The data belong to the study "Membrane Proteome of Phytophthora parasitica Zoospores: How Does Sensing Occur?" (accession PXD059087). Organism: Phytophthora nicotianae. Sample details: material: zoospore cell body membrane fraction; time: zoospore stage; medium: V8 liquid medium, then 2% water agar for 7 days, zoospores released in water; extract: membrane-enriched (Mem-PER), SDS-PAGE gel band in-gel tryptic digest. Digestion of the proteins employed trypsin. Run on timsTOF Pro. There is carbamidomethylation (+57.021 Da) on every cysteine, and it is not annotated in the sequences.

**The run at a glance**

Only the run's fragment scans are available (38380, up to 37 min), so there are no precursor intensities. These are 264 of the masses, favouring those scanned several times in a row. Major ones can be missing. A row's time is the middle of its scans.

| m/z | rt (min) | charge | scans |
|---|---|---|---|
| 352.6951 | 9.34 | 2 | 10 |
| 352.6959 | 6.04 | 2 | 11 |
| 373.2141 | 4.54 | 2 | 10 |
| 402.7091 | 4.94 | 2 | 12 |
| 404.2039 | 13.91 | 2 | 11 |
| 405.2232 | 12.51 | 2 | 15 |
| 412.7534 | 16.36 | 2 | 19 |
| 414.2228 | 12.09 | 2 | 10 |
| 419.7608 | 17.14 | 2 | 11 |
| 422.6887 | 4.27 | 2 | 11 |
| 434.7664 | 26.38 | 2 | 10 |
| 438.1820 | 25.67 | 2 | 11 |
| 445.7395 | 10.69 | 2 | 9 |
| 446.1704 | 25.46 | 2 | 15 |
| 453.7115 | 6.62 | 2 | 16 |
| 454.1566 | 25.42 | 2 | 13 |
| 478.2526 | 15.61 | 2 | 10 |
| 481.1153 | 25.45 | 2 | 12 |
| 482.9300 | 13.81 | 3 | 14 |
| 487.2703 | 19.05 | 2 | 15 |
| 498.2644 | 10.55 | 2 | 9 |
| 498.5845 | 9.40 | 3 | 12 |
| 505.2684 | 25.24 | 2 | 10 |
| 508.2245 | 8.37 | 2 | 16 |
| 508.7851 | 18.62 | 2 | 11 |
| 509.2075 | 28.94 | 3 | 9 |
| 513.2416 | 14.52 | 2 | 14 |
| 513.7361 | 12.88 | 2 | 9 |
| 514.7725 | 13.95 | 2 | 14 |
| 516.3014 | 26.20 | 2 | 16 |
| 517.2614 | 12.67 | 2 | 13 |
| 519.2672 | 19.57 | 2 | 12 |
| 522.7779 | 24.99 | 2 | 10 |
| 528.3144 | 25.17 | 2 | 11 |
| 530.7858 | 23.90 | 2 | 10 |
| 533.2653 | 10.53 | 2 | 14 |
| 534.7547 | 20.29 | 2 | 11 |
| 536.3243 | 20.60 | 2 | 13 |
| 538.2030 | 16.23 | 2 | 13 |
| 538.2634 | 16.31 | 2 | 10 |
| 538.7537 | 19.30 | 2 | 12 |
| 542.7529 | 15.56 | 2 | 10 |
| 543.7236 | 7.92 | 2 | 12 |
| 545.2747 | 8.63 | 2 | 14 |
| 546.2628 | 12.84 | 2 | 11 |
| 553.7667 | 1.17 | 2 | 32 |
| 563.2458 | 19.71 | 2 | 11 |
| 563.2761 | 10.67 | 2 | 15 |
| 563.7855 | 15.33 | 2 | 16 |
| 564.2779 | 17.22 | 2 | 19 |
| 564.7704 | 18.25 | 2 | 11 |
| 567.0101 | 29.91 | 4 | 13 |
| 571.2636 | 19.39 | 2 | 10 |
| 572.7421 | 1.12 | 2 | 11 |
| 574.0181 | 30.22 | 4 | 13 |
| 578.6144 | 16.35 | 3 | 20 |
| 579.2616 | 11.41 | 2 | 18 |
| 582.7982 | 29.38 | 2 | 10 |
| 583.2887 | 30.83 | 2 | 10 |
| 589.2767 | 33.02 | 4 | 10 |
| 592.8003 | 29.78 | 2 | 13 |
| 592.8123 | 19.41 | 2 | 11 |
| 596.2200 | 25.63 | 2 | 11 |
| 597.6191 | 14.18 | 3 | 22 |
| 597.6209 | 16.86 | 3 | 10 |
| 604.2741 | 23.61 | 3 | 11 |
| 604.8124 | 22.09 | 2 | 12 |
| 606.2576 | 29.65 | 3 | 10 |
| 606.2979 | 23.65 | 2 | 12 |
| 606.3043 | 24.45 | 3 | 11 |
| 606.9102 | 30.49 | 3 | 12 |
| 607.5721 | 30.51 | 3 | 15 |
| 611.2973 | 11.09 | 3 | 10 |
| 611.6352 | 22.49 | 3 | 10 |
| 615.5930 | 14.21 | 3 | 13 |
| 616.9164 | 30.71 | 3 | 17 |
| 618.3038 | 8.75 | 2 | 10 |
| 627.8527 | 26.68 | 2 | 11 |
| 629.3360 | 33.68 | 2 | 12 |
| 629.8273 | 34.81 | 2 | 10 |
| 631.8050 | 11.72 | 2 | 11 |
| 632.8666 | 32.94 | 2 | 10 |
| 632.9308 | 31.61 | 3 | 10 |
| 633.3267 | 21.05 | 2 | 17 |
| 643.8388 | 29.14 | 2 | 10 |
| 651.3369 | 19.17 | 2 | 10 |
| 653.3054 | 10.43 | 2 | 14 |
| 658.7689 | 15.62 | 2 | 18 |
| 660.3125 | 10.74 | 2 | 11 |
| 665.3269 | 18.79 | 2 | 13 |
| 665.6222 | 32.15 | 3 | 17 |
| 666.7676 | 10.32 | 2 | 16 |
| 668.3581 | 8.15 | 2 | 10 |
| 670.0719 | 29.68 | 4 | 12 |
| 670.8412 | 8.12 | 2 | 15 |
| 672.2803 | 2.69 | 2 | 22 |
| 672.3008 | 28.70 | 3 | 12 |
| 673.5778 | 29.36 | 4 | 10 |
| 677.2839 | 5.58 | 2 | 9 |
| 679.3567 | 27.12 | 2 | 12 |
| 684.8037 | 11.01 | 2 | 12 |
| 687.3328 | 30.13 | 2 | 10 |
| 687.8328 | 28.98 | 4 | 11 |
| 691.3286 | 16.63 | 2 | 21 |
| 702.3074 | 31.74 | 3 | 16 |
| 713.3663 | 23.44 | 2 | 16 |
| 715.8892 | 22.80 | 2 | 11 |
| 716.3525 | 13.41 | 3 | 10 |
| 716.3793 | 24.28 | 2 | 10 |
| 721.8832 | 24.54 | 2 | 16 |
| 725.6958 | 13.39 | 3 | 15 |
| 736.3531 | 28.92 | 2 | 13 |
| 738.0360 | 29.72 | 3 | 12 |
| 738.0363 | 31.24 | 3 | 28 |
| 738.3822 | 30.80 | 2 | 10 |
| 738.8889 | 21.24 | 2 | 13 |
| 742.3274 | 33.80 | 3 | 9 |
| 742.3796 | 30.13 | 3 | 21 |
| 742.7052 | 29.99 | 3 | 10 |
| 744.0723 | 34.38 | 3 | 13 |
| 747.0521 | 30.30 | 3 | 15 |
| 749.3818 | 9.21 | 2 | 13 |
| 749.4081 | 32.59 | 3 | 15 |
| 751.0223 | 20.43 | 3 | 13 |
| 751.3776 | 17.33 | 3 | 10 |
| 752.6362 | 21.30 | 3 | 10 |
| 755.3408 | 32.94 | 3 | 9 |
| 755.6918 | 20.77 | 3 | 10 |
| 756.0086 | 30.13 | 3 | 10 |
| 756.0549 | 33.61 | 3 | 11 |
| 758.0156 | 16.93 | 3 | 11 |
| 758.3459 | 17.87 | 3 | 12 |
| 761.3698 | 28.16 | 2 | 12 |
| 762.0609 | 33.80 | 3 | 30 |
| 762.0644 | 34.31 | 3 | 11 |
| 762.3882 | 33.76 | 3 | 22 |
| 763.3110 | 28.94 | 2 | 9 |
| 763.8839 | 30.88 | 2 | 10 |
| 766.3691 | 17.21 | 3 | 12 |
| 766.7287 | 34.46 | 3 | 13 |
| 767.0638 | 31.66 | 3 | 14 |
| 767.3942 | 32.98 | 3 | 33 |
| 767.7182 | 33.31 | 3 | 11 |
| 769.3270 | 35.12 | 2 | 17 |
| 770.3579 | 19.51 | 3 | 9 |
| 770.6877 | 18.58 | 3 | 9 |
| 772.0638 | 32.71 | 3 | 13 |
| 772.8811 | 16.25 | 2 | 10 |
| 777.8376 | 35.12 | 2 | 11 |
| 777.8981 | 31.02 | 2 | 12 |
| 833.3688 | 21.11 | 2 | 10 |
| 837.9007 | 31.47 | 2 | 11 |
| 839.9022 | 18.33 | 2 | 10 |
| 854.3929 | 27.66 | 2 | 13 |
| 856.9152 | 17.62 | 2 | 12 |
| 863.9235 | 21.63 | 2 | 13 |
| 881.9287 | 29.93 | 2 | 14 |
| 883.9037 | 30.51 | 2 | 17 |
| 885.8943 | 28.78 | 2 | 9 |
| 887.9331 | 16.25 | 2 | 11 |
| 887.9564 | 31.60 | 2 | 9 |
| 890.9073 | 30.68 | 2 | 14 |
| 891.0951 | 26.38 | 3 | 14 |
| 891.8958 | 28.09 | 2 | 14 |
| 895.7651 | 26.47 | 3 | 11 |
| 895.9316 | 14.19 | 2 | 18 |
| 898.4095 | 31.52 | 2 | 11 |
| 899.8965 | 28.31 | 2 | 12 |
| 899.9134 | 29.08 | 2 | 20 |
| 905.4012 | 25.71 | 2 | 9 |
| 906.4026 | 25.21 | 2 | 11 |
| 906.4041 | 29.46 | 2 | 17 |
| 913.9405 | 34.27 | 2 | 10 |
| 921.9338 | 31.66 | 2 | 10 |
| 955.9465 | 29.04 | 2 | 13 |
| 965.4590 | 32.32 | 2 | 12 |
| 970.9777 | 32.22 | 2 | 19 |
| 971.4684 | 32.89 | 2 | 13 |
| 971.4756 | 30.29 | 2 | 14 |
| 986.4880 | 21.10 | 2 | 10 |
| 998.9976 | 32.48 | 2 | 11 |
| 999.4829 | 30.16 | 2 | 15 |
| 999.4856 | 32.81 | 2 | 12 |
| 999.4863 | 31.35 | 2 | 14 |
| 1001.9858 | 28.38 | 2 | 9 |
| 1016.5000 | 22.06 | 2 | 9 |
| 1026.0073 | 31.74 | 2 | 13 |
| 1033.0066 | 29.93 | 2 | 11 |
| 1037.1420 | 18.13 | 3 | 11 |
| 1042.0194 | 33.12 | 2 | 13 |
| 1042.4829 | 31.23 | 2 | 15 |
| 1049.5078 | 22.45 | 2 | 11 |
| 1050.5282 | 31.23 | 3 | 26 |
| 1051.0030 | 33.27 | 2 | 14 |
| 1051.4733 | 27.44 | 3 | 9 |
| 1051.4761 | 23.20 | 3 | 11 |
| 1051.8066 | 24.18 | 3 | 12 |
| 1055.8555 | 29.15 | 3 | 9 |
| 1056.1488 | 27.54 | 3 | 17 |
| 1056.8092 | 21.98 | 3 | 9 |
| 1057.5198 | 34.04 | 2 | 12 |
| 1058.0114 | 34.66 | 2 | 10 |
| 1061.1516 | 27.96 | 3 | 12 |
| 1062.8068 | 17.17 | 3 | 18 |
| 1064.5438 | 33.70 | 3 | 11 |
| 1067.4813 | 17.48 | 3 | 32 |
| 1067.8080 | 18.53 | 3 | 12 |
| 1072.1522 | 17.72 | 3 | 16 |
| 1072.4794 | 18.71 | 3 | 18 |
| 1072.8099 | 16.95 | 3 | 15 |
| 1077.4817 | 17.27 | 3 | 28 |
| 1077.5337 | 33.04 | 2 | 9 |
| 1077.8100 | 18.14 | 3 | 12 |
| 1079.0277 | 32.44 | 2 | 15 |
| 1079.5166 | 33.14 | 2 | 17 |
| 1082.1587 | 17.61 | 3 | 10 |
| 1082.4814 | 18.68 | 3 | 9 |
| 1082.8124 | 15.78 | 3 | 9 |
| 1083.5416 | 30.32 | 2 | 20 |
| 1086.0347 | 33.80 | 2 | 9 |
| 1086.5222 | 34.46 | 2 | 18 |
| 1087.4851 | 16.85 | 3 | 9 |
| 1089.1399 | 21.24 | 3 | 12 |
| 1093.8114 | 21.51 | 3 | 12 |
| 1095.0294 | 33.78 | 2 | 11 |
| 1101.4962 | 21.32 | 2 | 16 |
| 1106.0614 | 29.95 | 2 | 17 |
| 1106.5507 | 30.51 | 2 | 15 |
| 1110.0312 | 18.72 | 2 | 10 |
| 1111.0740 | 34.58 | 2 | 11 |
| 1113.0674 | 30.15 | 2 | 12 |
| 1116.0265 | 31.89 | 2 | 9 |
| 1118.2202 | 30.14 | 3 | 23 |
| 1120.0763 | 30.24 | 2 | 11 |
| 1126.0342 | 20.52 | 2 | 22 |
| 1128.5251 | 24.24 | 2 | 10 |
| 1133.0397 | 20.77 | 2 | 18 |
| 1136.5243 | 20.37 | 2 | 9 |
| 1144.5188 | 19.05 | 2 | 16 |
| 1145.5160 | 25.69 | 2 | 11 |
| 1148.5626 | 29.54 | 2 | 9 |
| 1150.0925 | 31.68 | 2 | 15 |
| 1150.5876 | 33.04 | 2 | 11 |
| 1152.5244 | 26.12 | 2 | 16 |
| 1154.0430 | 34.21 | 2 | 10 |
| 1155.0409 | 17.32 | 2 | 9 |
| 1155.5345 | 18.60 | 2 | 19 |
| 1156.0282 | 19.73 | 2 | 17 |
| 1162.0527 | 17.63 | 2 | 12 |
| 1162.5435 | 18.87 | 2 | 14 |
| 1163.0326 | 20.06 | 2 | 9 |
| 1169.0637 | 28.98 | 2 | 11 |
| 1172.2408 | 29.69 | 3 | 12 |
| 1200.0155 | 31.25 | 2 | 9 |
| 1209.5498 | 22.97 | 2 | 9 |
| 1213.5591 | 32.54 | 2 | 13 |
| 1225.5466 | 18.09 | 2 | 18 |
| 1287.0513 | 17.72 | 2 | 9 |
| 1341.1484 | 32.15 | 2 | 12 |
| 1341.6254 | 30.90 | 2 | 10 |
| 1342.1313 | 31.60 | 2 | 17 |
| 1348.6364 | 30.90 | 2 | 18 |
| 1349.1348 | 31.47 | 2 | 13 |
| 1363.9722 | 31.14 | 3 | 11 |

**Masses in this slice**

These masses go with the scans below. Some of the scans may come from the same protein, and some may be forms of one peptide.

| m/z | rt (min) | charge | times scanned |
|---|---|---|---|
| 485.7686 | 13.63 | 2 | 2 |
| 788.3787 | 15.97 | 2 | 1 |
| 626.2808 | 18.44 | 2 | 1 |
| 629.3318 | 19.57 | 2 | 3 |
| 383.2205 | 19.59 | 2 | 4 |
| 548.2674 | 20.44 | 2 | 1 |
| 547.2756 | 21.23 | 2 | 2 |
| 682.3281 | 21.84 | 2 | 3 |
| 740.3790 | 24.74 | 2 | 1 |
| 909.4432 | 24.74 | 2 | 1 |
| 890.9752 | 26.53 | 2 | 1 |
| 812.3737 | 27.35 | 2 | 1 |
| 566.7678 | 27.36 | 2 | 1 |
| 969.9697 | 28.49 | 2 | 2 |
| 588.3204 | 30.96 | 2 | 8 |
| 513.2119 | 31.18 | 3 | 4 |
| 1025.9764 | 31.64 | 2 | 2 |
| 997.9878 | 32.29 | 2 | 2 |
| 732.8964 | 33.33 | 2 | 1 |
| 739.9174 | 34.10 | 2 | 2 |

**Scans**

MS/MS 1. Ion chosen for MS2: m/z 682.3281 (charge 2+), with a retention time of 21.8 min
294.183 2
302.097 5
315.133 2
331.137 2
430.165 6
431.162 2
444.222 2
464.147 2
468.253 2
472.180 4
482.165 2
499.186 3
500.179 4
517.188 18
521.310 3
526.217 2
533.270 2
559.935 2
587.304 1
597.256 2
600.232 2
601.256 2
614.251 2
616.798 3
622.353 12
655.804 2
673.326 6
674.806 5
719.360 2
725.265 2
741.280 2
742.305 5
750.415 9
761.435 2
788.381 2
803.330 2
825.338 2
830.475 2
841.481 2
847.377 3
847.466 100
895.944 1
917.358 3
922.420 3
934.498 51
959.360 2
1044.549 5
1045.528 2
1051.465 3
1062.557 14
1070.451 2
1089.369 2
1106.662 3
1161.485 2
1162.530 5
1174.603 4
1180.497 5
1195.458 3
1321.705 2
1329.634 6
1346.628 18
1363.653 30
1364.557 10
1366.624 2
Shortlist:
- DGEQSPGATLNFK (99%)
Fragment ions:
294.183,y2
302.097,b3
430.165,b4
499.186,b5-H2O
517.188,b5
521.310,y4
587.304,y11-H2O^2+
614.251,b6
622.353,y5
673.326,p-H2O^2+
725.265,b8-NH3
742.305,b8
750.415,y7
825.338,b9-H2O
847.466,y8
934.498,y9
1044.549,y10-H2O
1045.528,y10-NH3
1062.557,y10
1363.653,p

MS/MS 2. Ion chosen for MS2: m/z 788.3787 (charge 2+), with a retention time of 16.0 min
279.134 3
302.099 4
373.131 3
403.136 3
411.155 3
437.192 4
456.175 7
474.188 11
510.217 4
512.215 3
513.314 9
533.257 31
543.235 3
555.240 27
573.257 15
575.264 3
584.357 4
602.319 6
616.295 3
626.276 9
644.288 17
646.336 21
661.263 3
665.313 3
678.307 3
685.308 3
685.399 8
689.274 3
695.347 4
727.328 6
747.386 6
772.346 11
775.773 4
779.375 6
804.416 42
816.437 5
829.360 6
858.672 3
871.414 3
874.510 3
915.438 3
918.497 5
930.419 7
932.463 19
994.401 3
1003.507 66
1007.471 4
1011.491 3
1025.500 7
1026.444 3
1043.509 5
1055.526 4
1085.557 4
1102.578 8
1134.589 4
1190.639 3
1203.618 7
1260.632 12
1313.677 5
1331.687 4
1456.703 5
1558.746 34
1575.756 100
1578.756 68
Shortlist:
- DEGATVAQGTLPSSDK (99%)
Fragment ions:
302.099,b3
373.131,b4
456.175,b5-H2O
474.188,b5
533.257,y5
555.240,b6-H2O
573.257,b6
602.319,y12^2+
616.295,a7
626.276,b7-H2O
644.288,b7
646.336,y6
747.386,y7
772.346,b8
779.375,p-H2O^2+
804.416,y8
829.360,b9
915.438,y9-NH3
930.419,b10
932.463,y9
1003.507,y10
1025.500,b11-H2O
1043.509,b11
1085.557,y11-NH3
1102.578,y11
1203.618,y12
1313.677,y14-H2O
1331.687,y14
1575.756,p

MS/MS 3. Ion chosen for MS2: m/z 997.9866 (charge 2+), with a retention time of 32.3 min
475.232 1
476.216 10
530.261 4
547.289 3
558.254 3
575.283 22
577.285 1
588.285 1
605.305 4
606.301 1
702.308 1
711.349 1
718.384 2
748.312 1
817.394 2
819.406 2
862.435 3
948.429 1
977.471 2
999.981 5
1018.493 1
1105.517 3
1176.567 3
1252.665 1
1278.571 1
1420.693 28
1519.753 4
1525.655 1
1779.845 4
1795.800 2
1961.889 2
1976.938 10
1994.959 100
Shortlist:
- VDFNVPFAQDGSISNTQR (99%)
Fragment ions:
476.216,b4
547.289,a5
558.254,b5-NH3
575.283,b5
588.285,y5-NH3
605.305,y5
718.384,y6
817.394,y15^2+
819.406,b7
862.435,y8
948.429,y17^2+
977.471,y9
1018.493,b9
1105.517,y10
1176.567,y11
1420.693,y13
1519.753,y14
1994.959,p

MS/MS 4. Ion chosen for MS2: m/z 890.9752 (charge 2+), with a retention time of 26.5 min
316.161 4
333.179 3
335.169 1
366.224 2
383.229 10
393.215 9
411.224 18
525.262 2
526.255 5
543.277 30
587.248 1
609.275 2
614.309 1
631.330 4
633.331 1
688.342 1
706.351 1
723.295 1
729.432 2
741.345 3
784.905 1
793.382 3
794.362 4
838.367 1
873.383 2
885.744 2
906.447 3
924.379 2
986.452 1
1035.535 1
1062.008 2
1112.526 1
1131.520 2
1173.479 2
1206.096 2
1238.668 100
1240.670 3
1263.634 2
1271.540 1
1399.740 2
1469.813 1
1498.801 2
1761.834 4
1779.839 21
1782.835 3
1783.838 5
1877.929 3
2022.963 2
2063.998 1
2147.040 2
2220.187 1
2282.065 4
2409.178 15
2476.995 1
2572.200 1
Shortlist: no confident match

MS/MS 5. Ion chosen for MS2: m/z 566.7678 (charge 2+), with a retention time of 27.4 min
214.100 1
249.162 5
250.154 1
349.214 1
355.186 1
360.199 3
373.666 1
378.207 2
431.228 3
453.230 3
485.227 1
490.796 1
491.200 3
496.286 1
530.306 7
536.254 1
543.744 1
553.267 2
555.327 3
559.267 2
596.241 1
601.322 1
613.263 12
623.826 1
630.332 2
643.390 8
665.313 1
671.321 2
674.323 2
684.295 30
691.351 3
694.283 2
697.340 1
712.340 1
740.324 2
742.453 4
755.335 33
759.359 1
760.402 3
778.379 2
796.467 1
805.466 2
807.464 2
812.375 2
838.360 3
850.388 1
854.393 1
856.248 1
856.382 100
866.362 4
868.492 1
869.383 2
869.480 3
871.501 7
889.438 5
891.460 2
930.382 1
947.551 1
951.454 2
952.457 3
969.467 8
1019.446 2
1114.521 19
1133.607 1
Shortlist:
- YLTAACMFR (99%)
Fragment ions:
249.162,a2
378.207,b3
431.228,b4-H2O
453.230,y3
596.241,y4-NH3
613.263,y4
684.295,y5
755.335,y6
838.360,y7-H2O
856.382,y7
951.454,y8-H2O
969.467,y8

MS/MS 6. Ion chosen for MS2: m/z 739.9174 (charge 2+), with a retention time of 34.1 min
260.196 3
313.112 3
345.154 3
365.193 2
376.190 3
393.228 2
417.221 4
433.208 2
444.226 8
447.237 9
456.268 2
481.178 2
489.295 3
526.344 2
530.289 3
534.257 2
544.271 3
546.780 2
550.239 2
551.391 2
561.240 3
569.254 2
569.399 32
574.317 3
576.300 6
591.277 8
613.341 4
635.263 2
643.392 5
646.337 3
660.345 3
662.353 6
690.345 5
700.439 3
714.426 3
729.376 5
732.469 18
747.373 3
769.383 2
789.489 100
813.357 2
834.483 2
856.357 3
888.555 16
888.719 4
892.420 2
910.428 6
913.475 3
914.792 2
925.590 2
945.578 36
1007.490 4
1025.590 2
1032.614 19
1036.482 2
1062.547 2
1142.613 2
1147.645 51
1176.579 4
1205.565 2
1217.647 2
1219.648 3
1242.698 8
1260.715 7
Shortlist:
- AFIDSGVGYPVIIK (99%)
Fragment ions:
260.196,y2
376.190,FID internal
534.257,b5
569.399,y5
574.317,y11^2+
591.277,b6
662.353,a7
690.345,b7
732.469,y6
747.373,b8
789.489,y7
888.555,y8
892.420,b9-H2O
910.428,b9
945.578,y9
1007.490,b10
1032.614,y10
1147.645,y11
1219.648,b12
1242.698,y12-H2O
1260.715,y12

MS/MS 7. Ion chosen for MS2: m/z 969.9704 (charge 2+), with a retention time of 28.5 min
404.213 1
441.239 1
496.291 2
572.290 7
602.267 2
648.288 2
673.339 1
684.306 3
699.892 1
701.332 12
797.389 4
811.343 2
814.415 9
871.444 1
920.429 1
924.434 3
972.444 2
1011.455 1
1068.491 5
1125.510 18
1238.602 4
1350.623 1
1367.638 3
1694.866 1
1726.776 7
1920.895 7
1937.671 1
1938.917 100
Shortlist:
- VINNMEIGGSLYDEEGAK (90%)
Fragment ions:
404.213,y4
441.239,b4
572.290,b5
648.288,y6
673.339,a6
684.306,b6-NH3
701.332,b6
797.389,b7-NH3
811.343,y7
814.415,b7
871.444,b8
920.429,y17^2+
924.434,y8
1011.455,y9
1068.491,y10
1125.510,y11
1238.602,y12
1350.623,y13-NH3
1367.638,y13
1726.776,y16
1938.917,p

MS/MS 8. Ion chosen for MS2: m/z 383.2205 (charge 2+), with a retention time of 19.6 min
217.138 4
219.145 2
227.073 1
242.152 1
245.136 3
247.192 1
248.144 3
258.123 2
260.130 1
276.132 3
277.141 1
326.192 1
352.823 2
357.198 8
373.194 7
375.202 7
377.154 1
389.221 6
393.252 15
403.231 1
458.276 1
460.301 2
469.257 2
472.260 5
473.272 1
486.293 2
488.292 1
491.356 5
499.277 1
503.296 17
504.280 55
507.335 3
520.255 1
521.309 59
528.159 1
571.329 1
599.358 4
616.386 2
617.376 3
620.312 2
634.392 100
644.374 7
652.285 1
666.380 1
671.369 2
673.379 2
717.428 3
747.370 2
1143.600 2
Shortlist: unknown

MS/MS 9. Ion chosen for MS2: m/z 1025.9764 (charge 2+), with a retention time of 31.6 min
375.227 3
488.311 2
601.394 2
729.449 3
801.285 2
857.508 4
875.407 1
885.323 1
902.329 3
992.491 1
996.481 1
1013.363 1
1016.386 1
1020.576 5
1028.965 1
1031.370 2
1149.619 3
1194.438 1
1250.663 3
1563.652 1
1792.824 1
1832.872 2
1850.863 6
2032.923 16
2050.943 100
Shortlist: not identified

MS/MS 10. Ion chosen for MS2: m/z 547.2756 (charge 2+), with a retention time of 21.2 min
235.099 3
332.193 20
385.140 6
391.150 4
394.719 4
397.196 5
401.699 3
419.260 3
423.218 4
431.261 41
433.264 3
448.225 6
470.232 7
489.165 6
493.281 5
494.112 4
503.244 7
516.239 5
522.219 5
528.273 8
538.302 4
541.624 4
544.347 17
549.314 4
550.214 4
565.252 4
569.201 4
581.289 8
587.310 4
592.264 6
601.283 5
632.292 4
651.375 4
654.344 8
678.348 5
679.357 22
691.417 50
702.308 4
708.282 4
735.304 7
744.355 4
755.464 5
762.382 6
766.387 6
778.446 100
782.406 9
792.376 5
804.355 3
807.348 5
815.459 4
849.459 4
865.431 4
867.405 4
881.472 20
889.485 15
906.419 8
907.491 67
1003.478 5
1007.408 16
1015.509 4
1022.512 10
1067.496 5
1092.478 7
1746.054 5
Shortlist:
- ADESFLVGAGK (99%)
Fragment ions:
332.193,y4
385.140,b4-H2O
431.261,y5
503.244,y10-NH3^2+
522.219,a5
544.347,y6
550.214,b5
691.417,y7
744.355,b7-H2O
778.446,y8
889.485,y9-H2O
907.491,y9
1022.512,y10

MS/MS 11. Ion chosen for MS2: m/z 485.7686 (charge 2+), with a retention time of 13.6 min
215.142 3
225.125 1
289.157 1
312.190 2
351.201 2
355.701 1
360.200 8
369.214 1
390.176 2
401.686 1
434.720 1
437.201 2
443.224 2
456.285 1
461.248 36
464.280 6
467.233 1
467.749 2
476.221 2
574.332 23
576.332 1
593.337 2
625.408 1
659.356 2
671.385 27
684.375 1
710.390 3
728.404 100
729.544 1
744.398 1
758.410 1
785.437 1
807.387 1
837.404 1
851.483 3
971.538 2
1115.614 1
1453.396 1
Shortlist:
- EIGPITANR (99%)
Fragment ions:
215.142,a2
225.125,b2-H2O
312.190,PIT internal
355.701,y7-H2O^2+
360.200,y3
369.214,GPIT internal
461.248,y4
574.332,y5
671.385,y6
710.390,y7-H2O
728.404,y7

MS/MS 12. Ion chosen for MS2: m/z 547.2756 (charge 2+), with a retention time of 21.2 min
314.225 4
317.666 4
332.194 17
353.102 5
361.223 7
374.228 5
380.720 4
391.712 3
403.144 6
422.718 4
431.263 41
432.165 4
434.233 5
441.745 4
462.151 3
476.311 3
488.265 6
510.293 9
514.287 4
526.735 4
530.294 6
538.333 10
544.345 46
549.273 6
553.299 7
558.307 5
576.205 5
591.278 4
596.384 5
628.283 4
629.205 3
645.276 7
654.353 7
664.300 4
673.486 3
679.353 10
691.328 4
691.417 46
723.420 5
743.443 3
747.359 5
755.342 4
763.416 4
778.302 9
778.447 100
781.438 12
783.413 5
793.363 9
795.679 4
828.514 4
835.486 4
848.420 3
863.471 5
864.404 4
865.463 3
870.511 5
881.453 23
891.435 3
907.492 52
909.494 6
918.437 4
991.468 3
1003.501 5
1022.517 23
Same precursor as scan 10 and at about the same time. The peaks in common include scan 10's y4, y5, y6, y7, y8, y9 and y10.
Shortlist:
- ADESFLVGAGK (99%)
Fragment ions:
332.194,y4
380.720,y8-H2O^2+
403.144,b4
431.263,y5
544.345,y6
691.417,y7
778.447,y8
907.492,y9
1022.517,y10

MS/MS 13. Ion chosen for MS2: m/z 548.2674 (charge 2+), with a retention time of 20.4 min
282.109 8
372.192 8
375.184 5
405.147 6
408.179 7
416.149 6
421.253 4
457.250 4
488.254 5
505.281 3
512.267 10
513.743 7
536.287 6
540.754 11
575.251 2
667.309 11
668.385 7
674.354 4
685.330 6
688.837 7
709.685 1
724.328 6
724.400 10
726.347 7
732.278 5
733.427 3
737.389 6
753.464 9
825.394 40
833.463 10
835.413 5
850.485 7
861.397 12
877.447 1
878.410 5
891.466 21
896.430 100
Shortlist:
- AQATGMDVFR (98%)
Fragment ions:
372.192,b4
405.147,TGMD internal
421.253,y3
536.287,y4
825.394,y7
878.410,y8-H2O
896.430,y8

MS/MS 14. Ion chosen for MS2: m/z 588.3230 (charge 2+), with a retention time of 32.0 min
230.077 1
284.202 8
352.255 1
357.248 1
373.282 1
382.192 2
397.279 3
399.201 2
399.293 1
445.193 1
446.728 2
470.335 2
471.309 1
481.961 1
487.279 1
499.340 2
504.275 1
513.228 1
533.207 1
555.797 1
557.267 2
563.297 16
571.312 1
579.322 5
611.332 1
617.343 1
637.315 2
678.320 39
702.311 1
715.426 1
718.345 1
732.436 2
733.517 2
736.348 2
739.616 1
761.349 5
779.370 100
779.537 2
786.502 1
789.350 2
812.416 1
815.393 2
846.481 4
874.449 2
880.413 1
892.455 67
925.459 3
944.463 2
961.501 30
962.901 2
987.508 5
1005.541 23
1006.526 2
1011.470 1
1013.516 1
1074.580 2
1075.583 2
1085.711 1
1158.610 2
Shortlist:
- GLLLTDTTWR (99%)
Fragment ions:
284.202,b3
397.279,b4
446.728,y7^2+
563.297,y4
579.322,p-H2O^2+
678.320,y5
761.349,y6-H2O
779.370,y6
874.449,y7-H2O
892.455,y7
987.508,y8-H2O
1005.541,y8

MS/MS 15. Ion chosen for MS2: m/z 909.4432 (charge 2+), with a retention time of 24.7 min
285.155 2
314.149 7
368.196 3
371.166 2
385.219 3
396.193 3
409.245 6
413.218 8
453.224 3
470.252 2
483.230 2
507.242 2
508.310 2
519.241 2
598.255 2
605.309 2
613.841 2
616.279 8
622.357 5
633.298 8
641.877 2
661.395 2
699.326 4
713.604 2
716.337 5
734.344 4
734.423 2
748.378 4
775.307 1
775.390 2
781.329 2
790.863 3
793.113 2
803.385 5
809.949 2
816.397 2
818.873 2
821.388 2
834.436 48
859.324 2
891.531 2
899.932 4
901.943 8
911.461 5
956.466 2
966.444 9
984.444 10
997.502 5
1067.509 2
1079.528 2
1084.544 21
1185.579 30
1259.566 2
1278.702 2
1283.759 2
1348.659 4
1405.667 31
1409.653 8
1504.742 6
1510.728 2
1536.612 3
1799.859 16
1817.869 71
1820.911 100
Shortlist:
- GANAVGYTSYPDNVVYK (99%)
Fragment ions:
285.155,NAV internal
314.149,b4
385.219,a5
396.193,b5-NH3
409.245,y3
413.218,b5
508.310,y4
605.309,a7
616.279,b7-NH3
622.357,y5
633.298,b7
716.337,b8-H2O
734.344,b8
821.388,b9
834.436,y7
966.444,b10-H2O
984.444,b10
997.502,y8
1067.509,y9-NH3
1084.544,y9
1185.579,y10
1348.659,y11
1405.667,y12
1409.653,b14
1504.742,y13
1817.869,p

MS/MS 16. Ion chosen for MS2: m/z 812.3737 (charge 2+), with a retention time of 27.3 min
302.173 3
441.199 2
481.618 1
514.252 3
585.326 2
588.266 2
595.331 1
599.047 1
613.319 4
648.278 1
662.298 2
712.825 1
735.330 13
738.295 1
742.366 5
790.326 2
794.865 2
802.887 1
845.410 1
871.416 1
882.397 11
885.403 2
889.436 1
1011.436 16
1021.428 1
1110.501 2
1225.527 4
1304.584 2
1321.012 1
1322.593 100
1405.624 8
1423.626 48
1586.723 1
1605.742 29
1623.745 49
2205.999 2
Shortlist:
- SLTPDVEFSTEDAGR (99%)
Fragment ions:
302.173,b3
441.199,PDVE internal
514.252,b5
585.326,a6
588.266,PDVEF internal
613.319,b6
735.330,y7
742.366,b7
871.416,b8-H2O
882.397,y8
889.436,b8
1011.436,y9
1110.501,y10
1225.527,y11
1304.584,y12-H2O
1322.593,y12
1405.624,y13-H2O
1423.626,y13
1623.745,p

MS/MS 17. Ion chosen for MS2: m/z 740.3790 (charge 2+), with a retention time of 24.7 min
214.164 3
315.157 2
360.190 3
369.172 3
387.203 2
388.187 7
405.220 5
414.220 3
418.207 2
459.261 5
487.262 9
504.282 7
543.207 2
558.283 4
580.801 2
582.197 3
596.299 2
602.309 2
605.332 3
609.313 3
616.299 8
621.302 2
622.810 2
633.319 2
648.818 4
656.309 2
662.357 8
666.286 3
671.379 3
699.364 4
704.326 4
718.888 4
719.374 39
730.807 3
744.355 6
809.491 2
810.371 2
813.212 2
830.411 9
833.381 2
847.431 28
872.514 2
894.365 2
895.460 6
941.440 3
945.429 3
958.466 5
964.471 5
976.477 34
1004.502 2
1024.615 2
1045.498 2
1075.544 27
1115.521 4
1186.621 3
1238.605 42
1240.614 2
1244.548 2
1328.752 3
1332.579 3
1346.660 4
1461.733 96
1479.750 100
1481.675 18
Shortlist:
- QIYVEQGPEAFAK (99%)
Fragment ions:
360.190,y7^2+
387.203,b3-H2O
388.187,b3-NH3
487.262,b4-NH3
504.282,b4
605.332,a5
616.299,b5-NH3
633.319,b5
662.357,y6
719.374,y7
744.355,b6-NH3
830.411,y8-NH3
847.431,y8
958.466,y9-H2O
976.477,y9
1075.544,y10
1238.605,y11
1479.750,p

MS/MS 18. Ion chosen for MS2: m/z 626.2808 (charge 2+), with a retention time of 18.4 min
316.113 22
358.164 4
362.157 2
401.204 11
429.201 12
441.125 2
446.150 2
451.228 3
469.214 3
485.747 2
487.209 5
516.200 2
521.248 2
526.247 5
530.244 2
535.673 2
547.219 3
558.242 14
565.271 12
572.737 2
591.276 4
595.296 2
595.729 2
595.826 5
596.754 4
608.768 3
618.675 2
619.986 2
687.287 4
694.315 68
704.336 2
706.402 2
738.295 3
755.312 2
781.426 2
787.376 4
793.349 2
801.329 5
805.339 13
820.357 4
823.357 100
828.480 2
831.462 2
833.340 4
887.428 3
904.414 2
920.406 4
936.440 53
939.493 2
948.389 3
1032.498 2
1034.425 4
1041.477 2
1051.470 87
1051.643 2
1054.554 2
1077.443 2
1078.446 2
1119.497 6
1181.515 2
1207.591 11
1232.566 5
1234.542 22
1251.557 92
Shortlist:
- AEDLEENFER (99%)
Fragment ions:
316.113,b3
358.164,EDL internal
401.204,a4
429.201,b4
451.228,y3
526.247,y8^2+
530.244,a5
558.242,b5
565.271,y4
687.287,b6
694.315,y5
801.329,b7
805.339,y6-H2O
823.357,y6
920.406,a8
936.440,y7
948.389,b8
1034.425,y8-NH3
1051.470,y8
1077.443,b9
1078.446,b9 iso1
1251.557,p

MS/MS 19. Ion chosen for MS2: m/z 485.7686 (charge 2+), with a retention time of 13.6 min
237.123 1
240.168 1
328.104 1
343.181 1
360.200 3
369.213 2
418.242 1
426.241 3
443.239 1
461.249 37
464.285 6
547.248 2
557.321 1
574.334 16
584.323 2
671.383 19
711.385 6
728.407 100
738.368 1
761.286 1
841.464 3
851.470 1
The same precursor as scan 11 and at about the same time. The peaks in common include scan 11's y3, y4, y5, y6 and y7.
Shortlist:
- EIGPITANR (99%)
Fragment ions:
360.200,y3
369.213,GPIT internal
443.239,y4-H2O
461.249,y4
574.334,y5
671.383,y6
711.385,y7-NH3
728.407,y7

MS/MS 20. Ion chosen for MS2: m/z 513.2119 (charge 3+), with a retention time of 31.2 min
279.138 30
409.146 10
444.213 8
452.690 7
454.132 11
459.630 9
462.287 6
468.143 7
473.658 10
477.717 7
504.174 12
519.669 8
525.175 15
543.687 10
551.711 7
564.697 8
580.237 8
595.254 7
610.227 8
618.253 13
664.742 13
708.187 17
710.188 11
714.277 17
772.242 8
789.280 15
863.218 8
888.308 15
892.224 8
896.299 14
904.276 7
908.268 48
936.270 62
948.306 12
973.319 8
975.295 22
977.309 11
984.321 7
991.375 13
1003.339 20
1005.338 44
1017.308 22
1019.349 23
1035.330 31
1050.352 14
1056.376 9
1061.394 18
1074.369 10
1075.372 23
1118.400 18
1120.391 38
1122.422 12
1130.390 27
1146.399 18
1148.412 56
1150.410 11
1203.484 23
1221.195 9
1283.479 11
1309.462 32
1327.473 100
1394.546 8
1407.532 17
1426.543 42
Shortlist: no confident match

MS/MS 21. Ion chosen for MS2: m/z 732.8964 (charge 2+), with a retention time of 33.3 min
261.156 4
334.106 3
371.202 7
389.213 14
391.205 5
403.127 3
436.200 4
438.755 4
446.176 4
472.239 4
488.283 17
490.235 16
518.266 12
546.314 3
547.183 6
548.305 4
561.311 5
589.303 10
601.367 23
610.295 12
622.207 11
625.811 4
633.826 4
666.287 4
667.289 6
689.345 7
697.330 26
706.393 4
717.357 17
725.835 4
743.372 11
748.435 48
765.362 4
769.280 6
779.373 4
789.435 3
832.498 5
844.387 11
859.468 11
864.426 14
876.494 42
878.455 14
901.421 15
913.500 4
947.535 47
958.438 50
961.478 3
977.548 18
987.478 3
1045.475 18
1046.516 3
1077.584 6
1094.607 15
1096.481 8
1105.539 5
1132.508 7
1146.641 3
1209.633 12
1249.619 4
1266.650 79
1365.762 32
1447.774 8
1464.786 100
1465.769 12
Shortlist:
- VVGDFAQFIVQNK (99%)
Fragment ions:
261.156,y2
371.202,y3-H2O
389.213,y3
438.755,y7^2+
488.283,y4
518.266,b5
589.303,b6
601.367,y5
633.826,y11^2+
717.357,b7
748.435,y6
859.468,y7-NH3
864.426,b8
876.494,y7
947.535,y8
1077.584,y9-NH3
1094.607,y9
1209.633,y10
1249.619,y11-NH3
1266.650,y11
1464.786,p

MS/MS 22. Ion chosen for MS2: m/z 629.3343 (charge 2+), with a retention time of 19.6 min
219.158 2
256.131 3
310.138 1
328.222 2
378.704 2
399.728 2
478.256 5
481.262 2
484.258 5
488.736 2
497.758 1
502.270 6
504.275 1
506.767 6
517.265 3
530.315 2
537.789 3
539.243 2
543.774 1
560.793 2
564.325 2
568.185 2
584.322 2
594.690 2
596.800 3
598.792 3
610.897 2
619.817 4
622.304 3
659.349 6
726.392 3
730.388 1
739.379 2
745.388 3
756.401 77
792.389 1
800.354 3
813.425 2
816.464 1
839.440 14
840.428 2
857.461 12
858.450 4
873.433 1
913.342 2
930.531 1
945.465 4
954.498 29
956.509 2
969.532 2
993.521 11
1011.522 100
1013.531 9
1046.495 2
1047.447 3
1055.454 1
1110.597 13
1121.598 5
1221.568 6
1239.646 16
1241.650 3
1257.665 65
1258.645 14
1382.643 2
Shortlist:
- FVGPTPENLQR (99%)
Fragment ions:
256.131,GPT internal
378.704,y6^2+
484.258,b5-H2O
497.758,y9-NH3^2+
502.270,b5
530.315,y4
659.349,y5
739.379,y6-NH3
756.401,y6
839.440,y7-H2O
840.428,y7-NH3
857.461,y7
954.498,y8
993.521,y9-H2O
1011.522,y9
1110.597,y10
1257.665,p

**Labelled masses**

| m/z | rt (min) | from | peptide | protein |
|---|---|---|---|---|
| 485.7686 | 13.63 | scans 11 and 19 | EIGPITANR | 2-isopropylmalate synthase (W2GKT1) |
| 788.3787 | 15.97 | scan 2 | DEGATVAQGTLPSSDK | Betaine aldehyde dehydrogenase 2 (A0A0W8CEF5) |
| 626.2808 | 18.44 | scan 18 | AEDLEENFER | pyruvate carboxylase (W2LXQ7) |
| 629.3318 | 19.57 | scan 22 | FVGPTPENLQR | pyruvate carboxylase (W2LXQ7) |
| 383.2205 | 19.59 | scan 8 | unlabelled | - |
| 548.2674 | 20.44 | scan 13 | AQATGMDVFR | pyruvate carboxylase (W2LXQ7) |
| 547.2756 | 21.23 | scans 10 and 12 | ADESFLVGAGK | pyruvate carboxylase (W2LXQ7) |
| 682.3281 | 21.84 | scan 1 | DGEQSPGATLNFK | 2-isopropylmalate synthase (W2GKT1) |
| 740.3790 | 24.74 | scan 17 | QIYVEQGPEAFAK | pyruvate carboxylase (W2LXQ7) |
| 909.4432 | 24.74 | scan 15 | GANAVGYTSYPDNVVYK | pyruvate carboxylase (W2LXQ7) |
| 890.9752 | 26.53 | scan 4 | unlabelled | - |
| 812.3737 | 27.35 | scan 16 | SLTPDVEFSTEDAGR | 2-isopropylmalate synthase (W2GKT1) |
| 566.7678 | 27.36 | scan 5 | YLTAACMFR | Tubulin beta chain (W2III5) |
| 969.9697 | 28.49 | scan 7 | VINNMEIGGSLYDEEGAK | Phosphoglycerate kinase (W2GFK5) |
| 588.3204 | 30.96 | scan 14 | GLLLTDTTWR | pyruvate carboxylase (W2LXQ7) |
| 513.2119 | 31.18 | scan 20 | unlabelled | - |
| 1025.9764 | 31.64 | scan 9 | unlabelled | - |
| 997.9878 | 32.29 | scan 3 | VDFNVPFAQDGSISNTQR | Phosphoglycerate kinase (W2GFK5) |
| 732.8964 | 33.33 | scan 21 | VVGDFAQFIVQNK | pyruvate carboxylase (W2LXQ7) |
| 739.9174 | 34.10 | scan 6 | AFIDSGVGYPVIIK | pyruvate carboxylase (W2LXQ7) |

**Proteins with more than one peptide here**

- Scans 1, 11, 16 and 19: 3 peptides of 2-isopropylmalate synthase (AM587_10016888, W2GKT1). These scans cover residues 43-55, 93-101 and 170-184 of its 576 residues.
- Scans 3 and 7: 2 peptides of Phosphoglycerate kinase (AM587_10005329, W2GFK5). These scans cover residues 20-37 and 244-261 of its 414 residues.
- Scans 6, 10, 12, 13, 14, 15, 17, 18, 21 and 22: 9 peptides of pyruvate carboxylase (L917_01287, W2LXQ7). These scans cover residues 114-124, 172-182, 216-229, 245-254, 581-593, 600-609, 683-699, 704-713 and 949-961 of its 1228 residues.